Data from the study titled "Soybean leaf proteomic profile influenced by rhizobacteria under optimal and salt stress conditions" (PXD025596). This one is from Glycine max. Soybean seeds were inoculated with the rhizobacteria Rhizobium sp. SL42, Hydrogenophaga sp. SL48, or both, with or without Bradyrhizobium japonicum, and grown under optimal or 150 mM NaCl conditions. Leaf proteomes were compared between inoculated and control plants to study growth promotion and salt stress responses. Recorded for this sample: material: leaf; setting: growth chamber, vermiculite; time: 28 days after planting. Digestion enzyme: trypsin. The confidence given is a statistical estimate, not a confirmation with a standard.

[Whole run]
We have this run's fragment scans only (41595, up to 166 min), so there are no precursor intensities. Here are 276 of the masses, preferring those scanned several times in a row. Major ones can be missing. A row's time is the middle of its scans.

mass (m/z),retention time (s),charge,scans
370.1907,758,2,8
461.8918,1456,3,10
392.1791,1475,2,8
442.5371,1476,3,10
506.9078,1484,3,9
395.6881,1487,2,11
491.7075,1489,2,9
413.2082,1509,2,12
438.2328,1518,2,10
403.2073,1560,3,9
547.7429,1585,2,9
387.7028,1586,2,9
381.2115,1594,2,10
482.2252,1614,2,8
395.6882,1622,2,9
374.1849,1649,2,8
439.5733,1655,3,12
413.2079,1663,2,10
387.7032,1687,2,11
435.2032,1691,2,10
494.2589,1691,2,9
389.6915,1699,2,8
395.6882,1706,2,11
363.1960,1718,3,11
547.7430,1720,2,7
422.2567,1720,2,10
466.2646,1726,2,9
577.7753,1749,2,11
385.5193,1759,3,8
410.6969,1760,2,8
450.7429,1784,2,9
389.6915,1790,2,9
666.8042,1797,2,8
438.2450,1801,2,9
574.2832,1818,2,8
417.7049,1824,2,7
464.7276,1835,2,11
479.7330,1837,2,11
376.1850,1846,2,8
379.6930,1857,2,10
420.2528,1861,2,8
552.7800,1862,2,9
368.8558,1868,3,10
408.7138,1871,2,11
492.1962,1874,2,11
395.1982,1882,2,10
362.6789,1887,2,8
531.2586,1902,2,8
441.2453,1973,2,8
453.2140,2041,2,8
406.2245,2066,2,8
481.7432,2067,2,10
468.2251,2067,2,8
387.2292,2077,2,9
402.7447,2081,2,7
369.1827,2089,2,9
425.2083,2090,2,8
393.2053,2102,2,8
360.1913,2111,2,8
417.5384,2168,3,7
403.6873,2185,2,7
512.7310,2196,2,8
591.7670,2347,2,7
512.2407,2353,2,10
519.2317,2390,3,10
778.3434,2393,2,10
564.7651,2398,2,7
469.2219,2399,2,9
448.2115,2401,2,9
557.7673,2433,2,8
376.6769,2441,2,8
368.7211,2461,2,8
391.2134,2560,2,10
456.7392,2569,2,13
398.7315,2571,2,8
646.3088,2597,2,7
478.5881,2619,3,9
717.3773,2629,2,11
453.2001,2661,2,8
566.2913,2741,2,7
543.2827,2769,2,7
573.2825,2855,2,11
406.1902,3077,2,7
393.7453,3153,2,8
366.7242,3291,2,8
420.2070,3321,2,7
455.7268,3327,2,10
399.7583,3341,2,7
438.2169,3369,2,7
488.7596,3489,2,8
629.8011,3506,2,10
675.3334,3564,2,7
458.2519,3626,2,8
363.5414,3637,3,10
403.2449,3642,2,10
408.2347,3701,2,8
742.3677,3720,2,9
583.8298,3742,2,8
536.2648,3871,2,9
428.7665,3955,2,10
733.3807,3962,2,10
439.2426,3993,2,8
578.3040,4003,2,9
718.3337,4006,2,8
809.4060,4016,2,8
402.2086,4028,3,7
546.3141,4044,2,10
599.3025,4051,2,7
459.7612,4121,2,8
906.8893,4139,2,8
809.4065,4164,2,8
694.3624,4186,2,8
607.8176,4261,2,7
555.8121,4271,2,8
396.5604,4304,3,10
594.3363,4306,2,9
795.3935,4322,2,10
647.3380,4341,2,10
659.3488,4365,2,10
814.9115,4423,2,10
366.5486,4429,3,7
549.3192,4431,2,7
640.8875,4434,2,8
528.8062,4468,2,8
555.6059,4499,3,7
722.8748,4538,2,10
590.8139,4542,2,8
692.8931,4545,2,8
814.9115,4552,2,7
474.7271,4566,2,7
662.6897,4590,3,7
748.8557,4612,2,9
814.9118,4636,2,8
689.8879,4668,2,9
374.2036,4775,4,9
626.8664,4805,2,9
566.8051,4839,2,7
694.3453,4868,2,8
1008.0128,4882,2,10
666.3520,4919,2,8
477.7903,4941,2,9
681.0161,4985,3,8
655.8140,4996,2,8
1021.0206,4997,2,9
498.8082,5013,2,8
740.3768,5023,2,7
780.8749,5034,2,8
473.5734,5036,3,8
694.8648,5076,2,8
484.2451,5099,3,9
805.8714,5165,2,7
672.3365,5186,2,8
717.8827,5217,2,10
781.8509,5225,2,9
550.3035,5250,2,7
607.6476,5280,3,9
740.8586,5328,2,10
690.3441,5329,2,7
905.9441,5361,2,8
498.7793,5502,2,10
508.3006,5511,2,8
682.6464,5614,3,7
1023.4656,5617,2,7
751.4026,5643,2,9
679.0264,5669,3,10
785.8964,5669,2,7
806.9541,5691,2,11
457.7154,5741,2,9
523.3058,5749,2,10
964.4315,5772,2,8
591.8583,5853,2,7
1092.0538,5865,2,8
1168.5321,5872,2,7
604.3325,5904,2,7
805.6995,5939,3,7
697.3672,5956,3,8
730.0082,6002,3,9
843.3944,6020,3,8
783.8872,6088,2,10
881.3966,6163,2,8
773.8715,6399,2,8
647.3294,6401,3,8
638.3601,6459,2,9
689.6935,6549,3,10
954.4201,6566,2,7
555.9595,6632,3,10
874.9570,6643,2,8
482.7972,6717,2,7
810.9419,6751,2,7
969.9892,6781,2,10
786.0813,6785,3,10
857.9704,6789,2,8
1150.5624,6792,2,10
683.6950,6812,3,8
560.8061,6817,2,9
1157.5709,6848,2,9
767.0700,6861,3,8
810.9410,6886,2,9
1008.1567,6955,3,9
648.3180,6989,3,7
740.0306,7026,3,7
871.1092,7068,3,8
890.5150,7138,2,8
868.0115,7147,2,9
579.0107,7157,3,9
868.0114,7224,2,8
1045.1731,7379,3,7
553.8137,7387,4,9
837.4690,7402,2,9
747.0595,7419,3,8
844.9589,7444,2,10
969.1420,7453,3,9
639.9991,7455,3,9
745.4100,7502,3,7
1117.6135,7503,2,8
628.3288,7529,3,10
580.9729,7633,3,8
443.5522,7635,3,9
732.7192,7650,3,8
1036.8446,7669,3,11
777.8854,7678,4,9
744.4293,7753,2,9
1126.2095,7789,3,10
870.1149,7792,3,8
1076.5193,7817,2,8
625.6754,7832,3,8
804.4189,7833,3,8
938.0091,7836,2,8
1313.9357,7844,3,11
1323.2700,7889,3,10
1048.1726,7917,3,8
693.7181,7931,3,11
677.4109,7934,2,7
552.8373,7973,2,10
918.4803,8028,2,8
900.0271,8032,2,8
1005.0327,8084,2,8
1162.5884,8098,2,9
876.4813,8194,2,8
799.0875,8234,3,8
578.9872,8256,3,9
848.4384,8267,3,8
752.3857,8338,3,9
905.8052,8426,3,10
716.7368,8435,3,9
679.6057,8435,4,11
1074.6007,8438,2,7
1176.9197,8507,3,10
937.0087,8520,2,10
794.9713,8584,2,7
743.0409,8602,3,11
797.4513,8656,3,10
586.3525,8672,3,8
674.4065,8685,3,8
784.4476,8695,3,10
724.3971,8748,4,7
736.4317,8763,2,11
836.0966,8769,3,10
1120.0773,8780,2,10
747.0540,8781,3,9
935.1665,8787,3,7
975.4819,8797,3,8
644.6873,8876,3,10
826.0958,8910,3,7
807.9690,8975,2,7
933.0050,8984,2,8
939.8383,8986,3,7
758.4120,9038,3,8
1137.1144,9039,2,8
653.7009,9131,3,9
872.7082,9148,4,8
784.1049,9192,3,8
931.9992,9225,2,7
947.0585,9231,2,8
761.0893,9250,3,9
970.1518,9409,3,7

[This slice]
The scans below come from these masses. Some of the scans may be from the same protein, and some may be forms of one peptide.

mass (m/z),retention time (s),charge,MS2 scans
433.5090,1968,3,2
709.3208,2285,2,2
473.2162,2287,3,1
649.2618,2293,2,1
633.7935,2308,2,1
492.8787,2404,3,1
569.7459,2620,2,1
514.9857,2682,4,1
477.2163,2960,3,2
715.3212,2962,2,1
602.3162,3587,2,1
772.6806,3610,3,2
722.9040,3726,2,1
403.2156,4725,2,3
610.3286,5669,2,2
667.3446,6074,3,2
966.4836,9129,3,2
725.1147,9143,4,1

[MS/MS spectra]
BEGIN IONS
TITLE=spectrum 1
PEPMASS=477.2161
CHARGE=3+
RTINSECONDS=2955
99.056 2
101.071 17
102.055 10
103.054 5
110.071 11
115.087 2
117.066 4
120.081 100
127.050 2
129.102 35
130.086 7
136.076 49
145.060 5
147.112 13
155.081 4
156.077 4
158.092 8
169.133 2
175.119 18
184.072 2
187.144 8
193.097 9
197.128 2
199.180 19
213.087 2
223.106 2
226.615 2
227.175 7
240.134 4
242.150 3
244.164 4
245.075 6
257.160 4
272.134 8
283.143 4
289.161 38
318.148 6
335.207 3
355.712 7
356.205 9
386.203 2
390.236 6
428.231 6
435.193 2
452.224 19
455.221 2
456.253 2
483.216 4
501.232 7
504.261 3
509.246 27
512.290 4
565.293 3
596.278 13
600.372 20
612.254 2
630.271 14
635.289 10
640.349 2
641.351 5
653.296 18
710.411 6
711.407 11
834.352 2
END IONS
Marked peaks: 101.071 [immonium Q], 102.055 [immonium E], 117.066 [int(GS-CO)], 120.081 [b2-H2O^2], 127.050 [int(GS-H2O)], 136.076 [immonium Y], 145.060 [int(GS)], 158.092 [y1-NH3], 175.119 [y1], 226.615 [y4^2], 240.134 [b2-NH3], 245.075 [int(ED)], 257.160 [b2], 272.134 [y3-NH3], 289.161 [y3], 318.148 [y7-H2O^2], 386.203 [b3], 452.224 [y4], 483.216 [b4-H2O], 501.232 [b4], 509.246 [y5], 596.278 [y6], 630.271 [b5], 635.289 [y7-H2O], 653.296 [y7]
Proposed sequence: KQEDEFGSGYGGR - 0.99

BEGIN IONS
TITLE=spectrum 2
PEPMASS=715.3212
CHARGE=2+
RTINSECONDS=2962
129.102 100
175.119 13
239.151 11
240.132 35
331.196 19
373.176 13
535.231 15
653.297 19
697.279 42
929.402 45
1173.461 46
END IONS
Marked peaks: 175.119 [y1], 239.151 [b2-H2O], 240.132 [b2-NH3], 653.297 [y7], 929.402 [y9], 1173.461 [y11]
Proposed sequence: KQEDEFGSGYGGR - 0.90

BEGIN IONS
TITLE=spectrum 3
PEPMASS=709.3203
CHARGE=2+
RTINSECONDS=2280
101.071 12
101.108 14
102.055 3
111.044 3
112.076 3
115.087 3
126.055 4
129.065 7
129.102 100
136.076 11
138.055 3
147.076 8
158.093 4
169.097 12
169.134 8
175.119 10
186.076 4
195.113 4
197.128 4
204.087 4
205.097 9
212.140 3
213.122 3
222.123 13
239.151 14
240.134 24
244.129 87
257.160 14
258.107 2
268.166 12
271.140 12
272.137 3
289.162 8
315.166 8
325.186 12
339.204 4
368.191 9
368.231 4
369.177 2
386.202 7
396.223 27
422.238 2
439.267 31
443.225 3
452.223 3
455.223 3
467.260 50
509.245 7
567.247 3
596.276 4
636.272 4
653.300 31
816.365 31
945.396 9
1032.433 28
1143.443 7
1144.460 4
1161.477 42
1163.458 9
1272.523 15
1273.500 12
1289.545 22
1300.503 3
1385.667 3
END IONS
Marked peaks: 101.071 [immonium Q], 101.108 [a1], 102.055 [immonium E], 136.076 [immonium Y], 158.093 [y1-NH3], 175.119 [y1], 239.151 [b2-H2O], 240.134 [b2-NH3], 257.160 [b2], 272.137 [y3-NH3], 289.162 [y3], 368.191 [b3-H2O], 369.177 [b3-NH3], 386.202 [b3], 452.223 [y4], 455.223 [b4-H2O], 509.245 [y5], 596.276 [y6], 636.272 [y7-NH3], 653.300 [y7], 816.365 [y8], 945.396 [y9], 1032.433 [y10], 1144.460 [y11-NH3], 1161.477 [y11], 1272.523 [y12-NH3], 1289.545 [y12]
Proposed sequence: KQESEYGSGYGGR - 0.99

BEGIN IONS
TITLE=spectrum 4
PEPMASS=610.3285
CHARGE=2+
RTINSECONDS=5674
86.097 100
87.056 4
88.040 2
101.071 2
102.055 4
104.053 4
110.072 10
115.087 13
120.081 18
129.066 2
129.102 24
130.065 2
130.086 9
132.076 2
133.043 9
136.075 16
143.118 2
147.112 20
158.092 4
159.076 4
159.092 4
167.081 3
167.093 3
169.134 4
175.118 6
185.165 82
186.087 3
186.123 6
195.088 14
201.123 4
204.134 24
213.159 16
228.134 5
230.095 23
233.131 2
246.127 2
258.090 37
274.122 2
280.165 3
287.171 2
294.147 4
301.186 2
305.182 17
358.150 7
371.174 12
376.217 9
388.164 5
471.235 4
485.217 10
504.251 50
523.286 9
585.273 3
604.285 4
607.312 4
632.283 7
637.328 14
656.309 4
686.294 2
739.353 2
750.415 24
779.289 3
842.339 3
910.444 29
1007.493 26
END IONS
Marked peaks: 86.097 [immonium L/I], 87.056 [immonium N], 120.081 [immonium F], 129.102 [y1-H2O], 130.086 [y1-NH3], 133.043 [immonium C(cam)], 147.112 [y1], 159.076 [int(TG)], 185.165 [a2], 186.123 [y2-H2O], 204.134 [y2], 213.159 [b2], 228.134 [int(LN)], 230.095 [int(PC(cam)-CO)], 246.127 [int(C(cam)L-CO)], 258.090 [int(PC(cam))], 274.122 [int(C(cam)L)], 287.171 [y3-H2O], 305.182 [y3], 371.174 [int(IPC(cam))], 376.217 [y4], 388.164 [int(C(cam)LN)], 485.217 [int(PC(cam)LN)], 504.251 [y9^2], 523.286 [y5], 632.283 [int(PC(cam)LNF)], 637.328 [y6], 750.415 [y7], 910.444 [y8], 1007.493 [y9]
Proposed sequence: VIPC(cam)LNFATGK - 0.99

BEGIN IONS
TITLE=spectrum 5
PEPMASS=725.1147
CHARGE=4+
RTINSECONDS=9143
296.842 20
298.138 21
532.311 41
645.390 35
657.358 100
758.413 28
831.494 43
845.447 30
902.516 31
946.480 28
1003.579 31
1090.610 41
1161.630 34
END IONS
Marked peaks: 298.138 [int(PAE)], 657.358 [y7], 758.413 [y8], 845.447 [y9], 946.480 [y10]
Proposed sequence: AIWEELQTVVHAVDQMTTSTPAEAAAK - 0.60

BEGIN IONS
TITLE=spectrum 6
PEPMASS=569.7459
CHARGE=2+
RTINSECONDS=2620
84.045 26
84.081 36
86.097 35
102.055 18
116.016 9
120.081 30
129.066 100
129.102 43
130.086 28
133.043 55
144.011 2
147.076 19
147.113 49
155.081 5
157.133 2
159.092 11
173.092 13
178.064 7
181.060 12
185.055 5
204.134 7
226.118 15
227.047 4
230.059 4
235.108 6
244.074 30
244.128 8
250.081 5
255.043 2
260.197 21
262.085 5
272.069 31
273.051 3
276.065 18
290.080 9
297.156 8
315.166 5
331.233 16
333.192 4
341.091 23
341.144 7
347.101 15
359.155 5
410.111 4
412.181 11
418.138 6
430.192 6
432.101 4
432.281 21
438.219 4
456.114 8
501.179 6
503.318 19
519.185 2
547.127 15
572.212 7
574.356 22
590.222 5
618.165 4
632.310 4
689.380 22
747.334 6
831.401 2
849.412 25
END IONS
Marked peaks: 84.045 [immonium E-H2O], 84.081 [immonium K-NH3], 86.097 [immonium L/I], 102.055 [a1], 129.102 [y1-H2O], 130.086 [y1-NH3], 133.043 [immonium C(cam)], 147.113 [y1], 226.118 [int(AAT-H2O)], 244.128 [int(AAT)], 260.197 [y2], 262.085 [a2], 272.069 [b2-H2O], 290.080 [b2], 315.166 [int(AATA)], 331.233 [y3], 347.101 [int(C(cam)DA)], 359.155 [int(DAAT)], 418.138 [int(C(cam)DAA)], 432.101 [b3-H2O], 432.281 [y4], 503.318 [y5], 547.127 [b4-H2O], 574.356 [y6], 618.165 [b5-H2O], 689.380 [y7], 831.401 [y8-H2O], 849.412 [y8]
Proposed sequence: EC(cam)C(cam)DAATAIK - 0.99

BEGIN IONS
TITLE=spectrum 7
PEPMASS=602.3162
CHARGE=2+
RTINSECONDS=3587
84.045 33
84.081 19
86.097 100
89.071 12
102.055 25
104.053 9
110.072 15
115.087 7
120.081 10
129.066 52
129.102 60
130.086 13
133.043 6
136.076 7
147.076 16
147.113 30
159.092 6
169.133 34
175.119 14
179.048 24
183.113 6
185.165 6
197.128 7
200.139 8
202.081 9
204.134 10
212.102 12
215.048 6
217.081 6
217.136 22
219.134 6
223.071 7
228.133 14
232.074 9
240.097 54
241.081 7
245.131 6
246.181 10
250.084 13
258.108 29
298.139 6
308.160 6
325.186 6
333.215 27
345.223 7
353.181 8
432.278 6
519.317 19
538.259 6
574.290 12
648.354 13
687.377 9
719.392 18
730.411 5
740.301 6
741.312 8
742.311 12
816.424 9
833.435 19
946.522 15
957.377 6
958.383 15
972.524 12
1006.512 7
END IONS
Marked peaks: 84.045 [immonium E-H2O], 84.081 [immonium K-NH3], 86.097 [immonium L/I], 102.055 [a1], 129.102 [y1-H2O], 130.086 [y1-NH3], 147.113 [y1], 200.139 [int(LN-CO)], 217.081 [int(ES)], 228.133 [int(LN)], 240.097 [b2-H2O], 241.081 [b2-NH3], 246.181 [y2], 258.108 [b2], 333.215 [y3], 353.181 [b3-H2O], 432.278 [y4], 519.317 [y5], 538.259 [b5-H2O], 648.354 [y6], 719.392 [y7], 833.435 [y8], 946.522 [y9]
Proposed sequence: EQLNAESVSVK - 0.99

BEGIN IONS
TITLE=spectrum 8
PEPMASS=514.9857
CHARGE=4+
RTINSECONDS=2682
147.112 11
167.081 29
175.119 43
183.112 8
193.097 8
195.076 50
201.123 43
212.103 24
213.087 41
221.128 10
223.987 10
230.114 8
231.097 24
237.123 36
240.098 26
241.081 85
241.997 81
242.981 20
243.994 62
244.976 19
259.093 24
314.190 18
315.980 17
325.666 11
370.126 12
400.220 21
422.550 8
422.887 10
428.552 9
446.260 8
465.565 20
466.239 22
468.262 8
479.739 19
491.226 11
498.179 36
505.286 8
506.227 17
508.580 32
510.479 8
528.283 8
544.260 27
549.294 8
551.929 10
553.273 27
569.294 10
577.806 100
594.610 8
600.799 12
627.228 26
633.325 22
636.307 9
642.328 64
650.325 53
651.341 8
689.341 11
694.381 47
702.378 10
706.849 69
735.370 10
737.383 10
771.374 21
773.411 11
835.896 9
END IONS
Marked peaks: 175.119 [y1], 230.114 [a2], 231.097 [int(EE-CO)], 240.098 [b2-H2O], 241.081 [b2-NH3], 259.093 [int(EE)], 325.666 [y5^2], 370.126 [b3-NH3], 428.552 [y10^3], 466.239 [y3], 498.179 [b4-H2O], 505.286 [int(GYRK)], 510.479 [precursor-H2O^4], 549.294 [y8^2], 553.273 [y4], 569.294 [y9-NH3^2], 577.806 [y9^2], 627.228 [b5-H2O], 633.325 [y10-H2O^2], 642.328 [y10^2], 650.325 [y5], 706.849 [y11^2], 771.374 [y12^2], 835.896 [y13^2]
Proposed sequence: QEEEEEEGYRKPSYQR - 0.99

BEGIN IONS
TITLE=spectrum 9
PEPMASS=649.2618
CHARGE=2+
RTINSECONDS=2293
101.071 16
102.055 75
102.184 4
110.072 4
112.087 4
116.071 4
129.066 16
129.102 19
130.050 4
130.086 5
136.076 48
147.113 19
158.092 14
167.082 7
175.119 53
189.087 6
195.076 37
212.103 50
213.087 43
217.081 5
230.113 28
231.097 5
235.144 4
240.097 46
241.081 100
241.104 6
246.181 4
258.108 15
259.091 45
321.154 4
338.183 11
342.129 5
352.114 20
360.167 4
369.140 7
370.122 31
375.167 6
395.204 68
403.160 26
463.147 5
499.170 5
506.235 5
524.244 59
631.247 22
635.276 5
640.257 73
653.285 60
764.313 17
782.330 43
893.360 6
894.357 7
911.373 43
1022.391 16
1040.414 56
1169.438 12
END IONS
Marked peaks: 101.071 [a1], 102.055 [immonium E], 112.087 [immonium R-NH3], 136.076 [immonium Y], 158.092 [y1-NH3], 175.119 [y1], 230.113 [a2], 231.097 [int(EE-CO)], 240.097 [b2-H2O], 241.081 [b2-NH3], 258.108 [b2], 259.091 [int(EE)], 321.154 [y2-NH3], 338.183 [y2], 369.140 [b3-H2O], 370.122 [b3-NH3], 395.204 [y3], 499.170 [b4-NH3], 506.235 [y4-H2O], 524.244 [y4], 635.276 [y5-H2O], 640.257 [precursor-H2O^2], 653.285 [y5], 764.313 [y6-H2O], 782.330 [y6], 893.360 [y7-H2O], 894.357 [y7-H2O 13C], 911.373 [y7], 1040.414 [y8]
Proposed sequence: QEEEEEEGYR - 0.99

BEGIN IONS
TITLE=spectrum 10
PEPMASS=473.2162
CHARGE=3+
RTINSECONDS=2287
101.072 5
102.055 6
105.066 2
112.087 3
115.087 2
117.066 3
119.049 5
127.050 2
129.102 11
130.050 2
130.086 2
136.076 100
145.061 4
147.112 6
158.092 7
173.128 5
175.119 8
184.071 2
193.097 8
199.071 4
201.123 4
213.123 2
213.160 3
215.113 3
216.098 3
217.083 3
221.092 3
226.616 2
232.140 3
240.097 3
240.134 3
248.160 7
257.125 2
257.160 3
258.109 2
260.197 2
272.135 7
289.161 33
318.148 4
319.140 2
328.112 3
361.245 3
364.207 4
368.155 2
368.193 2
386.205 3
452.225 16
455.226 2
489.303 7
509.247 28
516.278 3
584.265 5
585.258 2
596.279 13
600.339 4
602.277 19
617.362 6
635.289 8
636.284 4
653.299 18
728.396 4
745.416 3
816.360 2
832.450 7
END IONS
Same neutral mass as scan 3, at another charge and at about the same time. Recurring here: scan 3's b3, y1, y3, y4, y5, y6, y7 and y8.
Marked peaks: 101.072 [immonium Q], 102.055 [immonium E], 112.087 [immonium R-NH3], 117.066 [int(GS-CO)], 127.050 [int(GS-H2O)], 136.076 [immonium Y], 145.061 [int(GS)], 158.092 [y1-NH3], 175.119 [y1], 193.097 [int(YG-CO)], 199.071 [int(ES-H2O)], 215.113 [y2-NH3], 217.083 [int(ES)], 221.092 [int(YG)], 226.616 [y4^2], 232.140 [y2], 240.097 [int(QE-H2O)], 240.134 [b2-NH3], 257.160 [b2], 258.109 [int(QE)], 272.135 [y3-NH3], 289.161 [y3], 318.148 [y7-H2O^2], 368.193 [b3-H2O], 386.205 [b3], 452.225 [y4], 455.226 [b4-H2O], 509.247 [y5], 584.265 [b5-H2O], 596.279 [y6], 602.277 [b5], 635.289 [y7-H2O], 653.299 [y7], 816.360 [y8]
Proposed sequence: KQESEYGSGYGGR - 0.99

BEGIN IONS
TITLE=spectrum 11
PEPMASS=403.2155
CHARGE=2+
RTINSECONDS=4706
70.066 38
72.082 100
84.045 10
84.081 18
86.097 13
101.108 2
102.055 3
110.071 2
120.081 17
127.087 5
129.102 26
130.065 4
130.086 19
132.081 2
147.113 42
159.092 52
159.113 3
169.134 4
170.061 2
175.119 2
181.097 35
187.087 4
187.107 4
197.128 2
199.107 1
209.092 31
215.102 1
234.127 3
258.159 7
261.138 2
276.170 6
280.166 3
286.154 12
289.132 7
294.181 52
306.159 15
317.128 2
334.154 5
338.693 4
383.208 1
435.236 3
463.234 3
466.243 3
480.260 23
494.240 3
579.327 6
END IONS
Marked peaks: none
Proposed sequence: unidentified

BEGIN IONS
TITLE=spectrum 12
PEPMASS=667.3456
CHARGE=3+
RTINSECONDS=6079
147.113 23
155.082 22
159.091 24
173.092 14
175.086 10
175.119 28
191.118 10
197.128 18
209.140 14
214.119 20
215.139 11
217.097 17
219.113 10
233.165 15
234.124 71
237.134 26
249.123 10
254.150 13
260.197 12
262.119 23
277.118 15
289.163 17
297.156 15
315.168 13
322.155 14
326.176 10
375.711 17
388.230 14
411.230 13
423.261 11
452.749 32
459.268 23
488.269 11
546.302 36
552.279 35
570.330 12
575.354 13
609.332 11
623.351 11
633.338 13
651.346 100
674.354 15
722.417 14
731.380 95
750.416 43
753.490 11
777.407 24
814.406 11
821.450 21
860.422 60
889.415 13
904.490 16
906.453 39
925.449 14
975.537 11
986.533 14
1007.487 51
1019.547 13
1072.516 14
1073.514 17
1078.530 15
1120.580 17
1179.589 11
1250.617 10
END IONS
Marked peaks: 155.082 [int(AT-H2O)], 173.092 [int(AT)], 175.119 [y1], 191.118 [int(AF-CO)], 209.140 [a2], 214.119 [int(VN)], 219.113 [int(AF)], 237.134 [b2], 249.123 [int(FE-CO)], 277.118 [int(FE)], 289.163 [y2], 326.176 [b6^2], 375.711 [b7^2], 388.230 [y3], 411.230 [b8^2], 452.749 [b9-H2O^2], 459.268 [y4], 488.269 [b10-H2O^2], 546.302 [y5], 552.279 [b5], 623.351 [a6], 633.338 [b6-H2O], 651.346 [b6], 674.354 [y6], 722.417 [a7], 731.380 [y7], 750.416 [b7], 821.450 [b8], 860.422 [y8], 904.490 [b9-H2O], 1007.487 [y9], 1078.530 [y10], 1250.617 [y12]
Proposed sequence: HVSIDVVATAFEGQSAVNR - 0.99

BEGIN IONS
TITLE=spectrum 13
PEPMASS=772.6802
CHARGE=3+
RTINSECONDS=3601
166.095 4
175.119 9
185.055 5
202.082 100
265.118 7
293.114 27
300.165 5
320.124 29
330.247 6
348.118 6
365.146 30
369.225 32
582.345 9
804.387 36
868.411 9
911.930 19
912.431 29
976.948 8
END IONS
Marked peaks: 175.119 [y1], 185.055 [b2-NH3], 202.082 [b2], 265.118 [int(YE-CO)], 293.114 [int(YE)], 348.118 [b3-NH3], 365.146 [b3], 369.225 [y3], 582.345 [y5], 804.387 [y16^2], 868.411 [y17^2], 911.930 [y18^2], 912.431 [y18^2 13C]
Proposed sequence: SNYESQGGGGGVEYGYEGRPPR - 0.90

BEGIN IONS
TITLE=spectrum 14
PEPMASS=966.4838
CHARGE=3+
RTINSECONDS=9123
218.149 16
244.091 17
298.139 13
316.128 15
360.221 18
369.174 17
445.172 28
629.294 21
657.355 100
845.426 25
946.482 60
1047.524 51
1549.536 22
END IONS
Marked peaks: 218.149 [y2], 244.091 [int(DQ)], 298.139 [int(PAE)], 316.128 [int(WE)], 360.221 [y4], 369.174 [int(PAEA)], 445.172 [int(WEE)], 629.294 [b5], 657.355 [y7], 845.426 [y9], 946.482 [y10], 1047.524 [y11]
Proposed sequence: AIWEELQTVVHAVDQMTTSTPAEAAAK - 0.90

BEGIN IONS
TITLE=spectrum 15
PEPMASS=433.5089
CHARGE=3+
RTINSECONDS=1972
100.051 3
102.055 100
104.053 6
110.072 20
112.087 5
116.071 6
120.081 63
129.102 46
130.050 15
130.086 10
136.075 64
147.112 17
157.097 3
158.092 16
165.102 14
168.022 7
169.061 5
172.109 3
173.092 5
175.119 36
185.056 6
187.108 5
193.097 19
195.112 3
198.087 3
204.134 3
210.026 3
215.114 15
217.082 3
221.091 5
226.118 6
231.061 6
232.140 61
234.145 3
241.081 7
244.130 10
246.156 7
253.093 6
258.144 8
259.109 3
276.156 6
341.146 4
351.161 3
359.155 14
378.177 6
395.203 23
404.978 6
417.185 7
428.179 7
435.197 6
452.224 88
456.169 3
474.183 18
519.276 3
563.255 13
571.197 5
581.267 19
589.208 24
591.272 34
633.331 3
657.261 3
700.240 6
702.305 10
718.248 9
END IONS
Marked peaks: 102.055 [immonium E], 112.087 [immonium R-NH3], 136.075 [immonium Y], 158.092 [y1-NH3], 175.119 [y1], 193.097 [int(GY-CO)], 215.114 [y2-NH3], 221.091 [int(GY)], 226.118 [b2-H2O], 231.061 [int(DD)], 232.140 [y2], 244.130 [b2], 341.146 [b3-H2O], 359.155 [b3], 378.177 [y3-NH3], 395.203 [y3], 435.197 [y4-NH3], 452.224 [y4], 456.169 [b4-H2O], 474.183 [b4], 563.255 [y5-H2O], 571.197 [b5-H2O], 581.267 [y5], 589.208 [b5], 700.240 [b6-H2O], 718.248 [b6]
Proposed sequence: KDDDDEEGYGR - 0.99

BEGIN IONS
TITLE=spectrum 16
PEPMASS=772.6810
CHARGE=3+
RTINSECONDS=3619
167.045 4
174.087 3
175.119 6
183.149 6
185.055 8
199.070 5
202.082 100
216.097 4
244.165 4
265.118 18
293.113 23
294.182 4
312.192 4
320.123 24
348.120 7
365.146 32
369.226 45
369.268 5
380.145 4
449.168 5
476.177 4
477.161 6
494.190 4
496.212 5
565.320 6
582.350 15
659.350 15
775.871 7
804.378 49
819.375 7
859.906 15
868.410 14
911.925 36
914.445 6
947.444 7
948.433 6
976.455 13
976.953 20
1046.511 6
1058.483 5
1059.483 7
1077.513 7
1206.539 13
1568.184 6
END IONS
Same precursor as scan 13 and at about the same time. Recurring here: scan 13's b2, b3, y1, y3, y5, y16^2, y17^2 and y18^2.
Marked peaks: 174.087 [a2], 175.119 [y1], 185.055 [b2-NH3], 202.082 [b2], 216.097 [int(SQ)], 265.118 [int(YE-CO)], 293.113 [int(YE)], 348.120 [b3-NH3], 365.146 [b3], 369.226 [y3], 380.145 [int(YES)], 476.177 [b4-H2O], 477.161 [b4-NH3], 494.190 [b4], 565.320 [y5-NH3], 582.350 [y5], 775.871 [y15^2], 804.378 [y16^2], 859.906 [y17-NH3^2], 868.410 [y17^2], 911.925 [y18^2], 914.445 [y8-NH3], 976.455 [y19^2], 976.953 [y19^2 13C], 1077.513 [y9-NH3], 1206.539 [y10-NH3]
Proposed sequence: SNYESQGGGGGVEYGYEGRPPR - 0.90

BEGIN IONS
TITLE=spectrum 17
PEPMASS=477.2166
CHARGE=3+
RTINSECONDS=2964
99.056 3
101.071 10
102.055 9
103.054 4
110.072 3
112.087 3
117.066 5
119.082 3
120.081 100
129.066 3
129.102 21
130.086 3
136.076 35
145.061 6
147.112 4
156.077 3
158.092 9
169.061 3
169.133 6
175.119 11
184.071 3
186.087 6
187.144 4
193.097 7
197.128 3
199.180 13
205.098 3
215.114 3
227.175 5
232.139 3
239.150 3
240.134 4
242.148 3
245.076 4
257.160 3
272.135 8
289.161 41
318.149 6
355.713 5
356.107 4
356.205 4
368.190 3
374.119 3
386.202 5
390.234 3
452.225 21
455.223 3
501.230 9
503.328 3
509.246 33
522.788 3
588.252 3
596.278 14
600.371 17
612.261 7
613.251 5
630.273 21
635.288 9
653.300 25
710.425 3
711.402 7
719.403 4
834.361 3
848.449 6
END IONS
Same precursor as scan 1 and at about the same time. The peaks in common include that scan's b4, b5, y1, y3, y4, y5, y6 and y7.
Marked peaks: 101.071 [immonium Q], 102.055 [immonium E], 112.087 [immonium R-NH3], 117.066 [int(GS-CO)], 120.081 [b2-H2O^2], 136.076 [immonium Y], 145.061 [int(GS)], 158.092 [y1-NH3], 175.119 [y1], 205.098 [int(FG)], 215.114 [y2-NH3], 232.139 [y2], 239.150 [b2-H2O], 240.134 [b2-NH3], 245.076 [int(ED)], 257.160 [b2], 272.135 [y3-NH3], 289.161 [y3], 318.149 [y7-H2O^2], 356.107 [int(EDE-H2O)], 368.190 [b3-H2O], 374.119 [int(EDE)], 386.202 [b3], 452.225 [y4], 501.230 [b4], 509.246 [y5], 596.278 [y6], 612.261 [b5-H2O], 613.251 [b5-NH3], 630.273 [b5], 635.288 [y7-H2O], 653.300 [y7], 834.361 [b7]
Proposed sequence: KQEDEFGSGYGGR - 0.99

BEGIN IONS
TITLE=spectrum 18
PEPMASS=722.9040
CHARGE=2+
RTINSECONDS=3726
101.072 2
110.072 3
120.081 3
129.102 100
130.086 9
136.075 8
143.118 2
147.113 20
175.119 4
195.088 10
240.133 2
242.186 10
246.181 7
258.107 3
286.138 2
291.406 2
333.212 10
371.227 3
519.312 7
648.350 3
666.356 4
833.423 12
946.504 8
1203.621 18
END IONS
Against scan 7, this peptide measures about 241.18 Da heavier. Shared peaks include scan 7's y1, y2, y3, y5, y6, y8 and y9.
Marked peaks: 101.072 [immonium Q], 129.102 [y1-H2O], 130.086 [y1-NH3], 147.113 [y1], 242.186 [b2], 246.181 [y2], 258.107 [int(EQ)], 333.212 [y3], 371.227 [b3], 519.312 [y5], 648.350 [y6], 666.356 [y12^2], 833.423 [y8], 946.504 [y9], 1203.621 [y11]
Proposed sequence: IKEQLNAESVSVK - 0.99

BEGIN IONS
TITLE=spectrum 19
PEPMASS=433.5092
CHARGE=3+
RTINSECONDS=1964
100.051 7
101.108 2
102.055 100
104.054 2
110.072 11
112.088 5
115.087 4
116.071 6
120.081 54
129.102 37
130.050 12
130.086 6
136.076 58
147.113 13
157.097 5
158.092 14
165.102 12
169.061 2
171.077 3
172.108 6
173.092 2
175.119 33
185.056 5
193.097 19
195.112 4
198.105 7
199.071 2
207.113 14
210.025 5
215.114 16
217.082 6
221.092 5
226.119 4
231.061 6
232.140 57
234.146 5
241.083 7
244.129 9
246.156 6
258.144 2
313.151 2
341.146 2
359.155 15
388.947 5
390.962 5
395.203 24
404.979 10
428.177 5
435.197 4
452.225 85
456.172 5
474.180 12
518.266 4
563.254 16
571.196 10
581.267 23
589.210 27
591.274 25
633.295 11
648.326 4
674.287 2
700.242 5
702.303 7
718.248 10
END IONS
Same precursor as scan 15 and at about the same time. Recurring here: scan 15's b4, b5, b6, y1, y2, y3, y4 and y5.
Marked peaks: 101.108 [a1], 102.055 [immonium E], 112.088 [immonium R-NH3], 136.076 [immonium Y], 158.092 [y1-NH3], 171.077 [b3-H2O^2], 175.119 [y1], 193.097 [int(GY-CO)], 198.105 [y3^2], 215.114 [y2-NH3], 221.092 [int(GY)], 226.119 [b2-H2O], 231.061 [int(DD)], 232.140 [y2], 244.129 [b2], 341.146 [b3-H2O], 359.155 [b3], 395.203 [y3], 435.197 [y4-NH3], 452.225 [y4], 456.172 [b4-H2O], 474.180 [b4], 563.254 [y5-H2O], 571.196 [b5-H2O], 581.267 [y5], 589.210 [b5], 700.242 [b6-H2O], 718.248 [b6]
Proposed sequence: KDDDDEEGYGR - 0.99

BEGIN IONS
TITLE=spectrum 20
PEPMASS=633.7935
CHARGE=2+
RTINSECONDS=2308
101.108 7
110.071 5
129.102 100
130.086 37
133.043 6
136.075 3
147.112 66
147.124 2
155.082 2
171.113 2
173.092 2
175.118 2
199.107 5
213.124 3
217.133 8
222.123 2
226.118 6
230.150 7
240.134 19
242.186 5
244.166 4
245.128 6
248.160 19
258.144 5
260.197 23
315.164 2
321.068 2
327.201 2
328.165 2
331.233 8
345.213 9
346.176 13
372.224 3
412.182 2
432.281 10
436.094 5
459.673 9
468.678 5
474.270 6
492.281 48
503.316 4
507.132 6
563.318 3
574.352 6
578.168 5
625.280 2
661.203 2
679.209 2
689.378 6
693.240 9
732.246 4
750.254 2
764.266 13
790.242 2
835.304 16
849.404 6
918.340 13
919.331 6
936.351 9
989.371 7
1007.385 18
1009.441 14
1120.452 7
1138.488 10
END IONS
Against scan 6, the neutral mass is about 128.10 Da heavier. Recurring here: that scan's y1, y2, y3, y4, y5, y6, y7 and y8.
Marked peaks: 101.108 [a1], 129.102 [y1-H2O], 130.086 [y1-NH3], 133.043 [immonium C(cam)], 147.112 [y1], 155.082 [int(AT-H2O)], 173.092 [int(AT)], 230.150 [a2], 240.134 [b2-H2O], 242.186 [y2-H2O], 258.144 [b2], 260.197 [y2], 315.164 [int(AATA)], 321.068 [int(C(cam)C(cam))], 331.233 [y3], 432.281 [y4], 436.094 [int(C(cam)C(cam)D)], 459.673 [b8-H2O^2], 468.678 [b8^2], 503.316 [y5], 507.132 [int(C(cam)C(cam)DA)], 574.352 [y6], 625.280 [precursor-NH3^2], 689.378 [y7], 693.240 [b5], 764.266 [b6], 835.304 [b7], 849.404 [y8], 918.340 [b8-H2O], 919.331 [b8-NH3], 936.351 [b8], 989.371 [b9-H2O], 1007.385 [b9], 1009.441 [y9], 1138.488 [y10]
Proposed sequence: KEC(cam)C(cam)DAATAIK - 0.99

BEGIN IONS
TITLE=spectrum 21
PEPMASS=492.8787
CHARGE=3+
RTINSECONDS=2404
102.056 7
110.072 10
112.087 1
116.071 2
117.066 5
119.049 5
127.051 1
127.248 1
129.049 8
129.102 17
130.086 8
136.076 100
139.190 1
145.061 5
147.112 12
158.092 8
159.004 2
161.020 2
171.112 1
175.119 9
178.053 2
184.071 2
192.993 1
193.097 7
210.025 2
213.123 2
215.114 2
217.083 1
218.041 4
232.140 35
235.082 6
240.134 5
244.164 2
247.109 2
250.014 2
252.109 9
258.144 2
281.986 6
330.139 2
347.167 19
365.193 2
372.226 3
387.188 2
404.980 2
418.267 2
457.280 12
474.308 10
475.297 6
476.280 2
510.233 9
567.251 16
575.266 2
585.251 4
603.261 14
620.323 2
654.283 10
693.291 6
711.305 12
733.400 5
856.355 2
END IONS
Marked peaks: 102.056 [immonium E], 112.087 [immonium R-NH3], 117.066 [int(GS-CO)], 127.051 [int(GS-H2O)], 136.076 [immonium Y], 145.061 [int(GS)], 158.092 [y1-NH3], 175.119 [y1], 215.114 [y2-NH3], 217.083 [int(ES)], 232.140 [y2], 240.134 [b2-H2O], 247.109 [y4-NH3^2], 258.144 [b2], 330.139 [y3-NH3], 347.167 [y3], 387.188 [b3], 510.233 [y4], 567.251 [y5], 575.266 [a5], 585.251 [b5-H2O], 603.261 [b5], 654.283 [y6], 693.291 [y7-H2O], 711.305 [y7], 856.355 [y8-H2O]
Proposed sequence: KEESEYGSGYDGR - 0.99

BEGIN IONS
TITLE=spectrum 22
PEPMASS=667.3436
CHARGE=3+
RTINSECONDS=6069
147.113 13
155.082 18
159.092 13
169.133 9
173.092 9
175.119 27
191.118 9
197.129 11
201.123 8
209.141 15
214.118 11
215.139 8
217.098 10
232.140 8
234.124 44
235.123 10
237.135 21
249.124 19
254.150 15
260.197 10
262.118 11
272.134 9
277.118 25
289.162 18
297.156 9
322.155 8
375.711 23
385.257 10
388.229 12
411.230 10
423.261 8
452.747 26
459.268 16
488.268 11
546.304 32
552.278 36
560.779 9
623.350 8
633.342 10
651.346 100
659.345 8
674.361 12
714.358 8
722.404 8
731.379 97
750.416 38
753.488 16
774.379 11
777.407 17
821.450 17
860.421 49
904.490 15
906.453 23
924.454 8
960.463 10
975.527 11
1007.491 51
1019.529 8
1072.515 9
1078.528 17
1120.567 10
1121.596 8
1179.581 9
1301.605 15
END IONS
The same precursor as scan 12 and at about the same time. The peaks in common include that scan's y3, y4, y5, y6, y7, y8, y9 and y10.
Marked peaks: 155.082 [int(AT-H2O)], 173.092 [int(AT)], 175.119 [y1], 201.123 [int(SI)], 209.141 [a2], 214.118 [int(VN)], 237.135 [b2], 249.124 [int(FE-CO)], 272.134 [y2-NH3], 277.118 [int(FE)], 289.162 [y2], 375.711 [b7^2], 388.229 [y3], 411.230 [b8^2], 452.747 [b9-H2O^2], 459.268 [y4], 488.268 [b10-H2O^2], 546.304 [y5], 552.278 [b5], 623.350 [a6], 633.342 [b6-H2O], 651.346 [b6], 674.361 [y6], 714.358 [y7-NH3], 731.379 [y7], 750.416 [b7], 821.450 [b8], 860.421 [y8], 904.490 [b9-H2O], 975.527 [b10-H2O], 1007.491 [y9], 1078.528 [y10], 1179.581 [y11]
Proposed sequence: HVSIDVVATAFEGQSAVNR - 0.99

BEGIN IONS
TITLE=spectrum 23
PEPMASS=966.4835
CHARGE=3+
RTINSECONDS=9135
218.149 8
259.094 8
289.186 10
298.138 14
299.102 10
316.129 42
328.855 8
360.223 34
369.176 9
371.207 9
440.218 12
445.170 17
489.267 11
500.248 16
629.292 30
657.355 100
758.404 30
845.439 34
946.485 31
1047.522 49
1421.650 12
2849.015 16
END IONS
The same precursor as scan 14 and at about the same time. The peaks in common include scan 14's b5, y2, y4, y7, y9, y10 and y11.
Marked peaks: 218.149 [y2], 259.094 [int(EE)], 289.186 [y3], 298.138 [int(PAE)], 316.129 [int(WE)], 360.223 [y4], 369.176 [int(PAEA)], 371.207 [b3], 445.170 [int(WEE)], 489.267 [y5], 500.248 [b4], 629.292 [b5], 657.355 [y7], 758.404 [y8], 845.439 [y9], 946.485 [y10], 1047.522 [y11], 1421.650 [y14]
Proposed sequence: AIWEELQTVVHAVDQMTTSTPAEAAAK - 0.99

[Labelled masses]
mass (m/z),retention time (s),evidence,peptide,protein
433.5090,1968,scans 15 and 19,KDDDDEEGYGR,a variant or close relative of Uncharacterized protein (A0A0R0GW88)
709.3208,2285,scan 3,KQESEYGSGYGGR,Uncharacterized protein (A0A0R0GW88)
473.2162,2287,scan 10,KQESEYGSGYGGR,Uncharacterized protein (A0A0R0GW88)
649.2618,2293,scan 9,QEEEEEEGYR,a variant or close relative of Uncharacterized protein (A0A0R0GW88)
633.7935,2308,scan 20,KEC(cam)C(cam)DAATAIK,Bifunctional inhibitor/plant lipid transfer protein/seed storage helical domain-containing protein (K7MP81)
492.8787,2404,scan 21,KEESEYGSGYDGR,a variant or close relative of Uncharacterized protein (A0A0R0GW88)
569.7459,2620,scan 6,EC(cam)C(cam)DAATAIK,Bifunctional inhibitor/plant lipid transfer protein/seed storage helical domain-containing protein (K7MP81)
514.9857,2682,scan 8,QEEEEEEGYRKPSYQR,a variant or close relative of Uncharacterized protein (A0A0R0GW88)
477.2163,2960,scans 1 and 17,KQEDEFGSGYGGR,a variant or close relative of Uncharacterized protein (A0A0R0GW88)
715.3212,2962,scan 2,KQEDEFGSGYGGR,a variant or close relative of Uncharacterized protein (A0A0R0GW88)
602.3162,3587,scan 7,EQLNAESVSVK,BolA-like protein (I1JB41)
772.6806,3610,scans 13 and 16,SNYESQGGGGGVEYGYEGRPPR,a variant or close relative of Uncharacterized protein (A0A0R0GW88)
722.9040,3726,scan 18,IKEQLNAESVSVK,BolA-like protein (I1JB41)
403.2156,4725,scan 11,not assigned,-
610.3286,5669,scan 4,VIPC(cam)LNFATGK,Bifunctional inhibitor/plant lipid transfer protein/seed storage helical domain-containing protein (K7MP81)
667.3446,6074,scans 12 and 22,HVSIDVVATAFEGQSAVNR,BolA-like protein (I1JB41)
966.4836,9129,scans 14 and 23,AIWEELQTVVHAVDQMTTSTPAEAAAK,BolA-like protein (I1JB41)
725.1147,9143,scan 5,AIWEELQTVVHAVDQMTTSTPAEAAAK (uncertain),"BolA-like protein (I1JB41), if the peptide is right"

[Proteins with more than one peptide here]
- Scans 1, 2, 3, 8, 9, 10, 13, 15, 16, 17, 19 and 21: 7 peptides of Uncharacterized protein (GLYMA_13G061100, A0A0R0GW88) or of its close relatives.
- Scans 4, 6 and 20: 3 peptides of Bifunctional inhibitor/plant lipid transfer protein/seed storage helical domain-containing protein (GLYMA_18G005800, K7MP81). These scans cover residues 40-50 and 56-66 of its 193 residues.
- Scans 7, 12, 14, 18, 22 and 23: 4 peptides of BolA-like protein (LOC100306682, I1JB41). These scans cover residues 86-98, 106-124 and 131-157 of its 157 residues. Scan 5 may belong here too.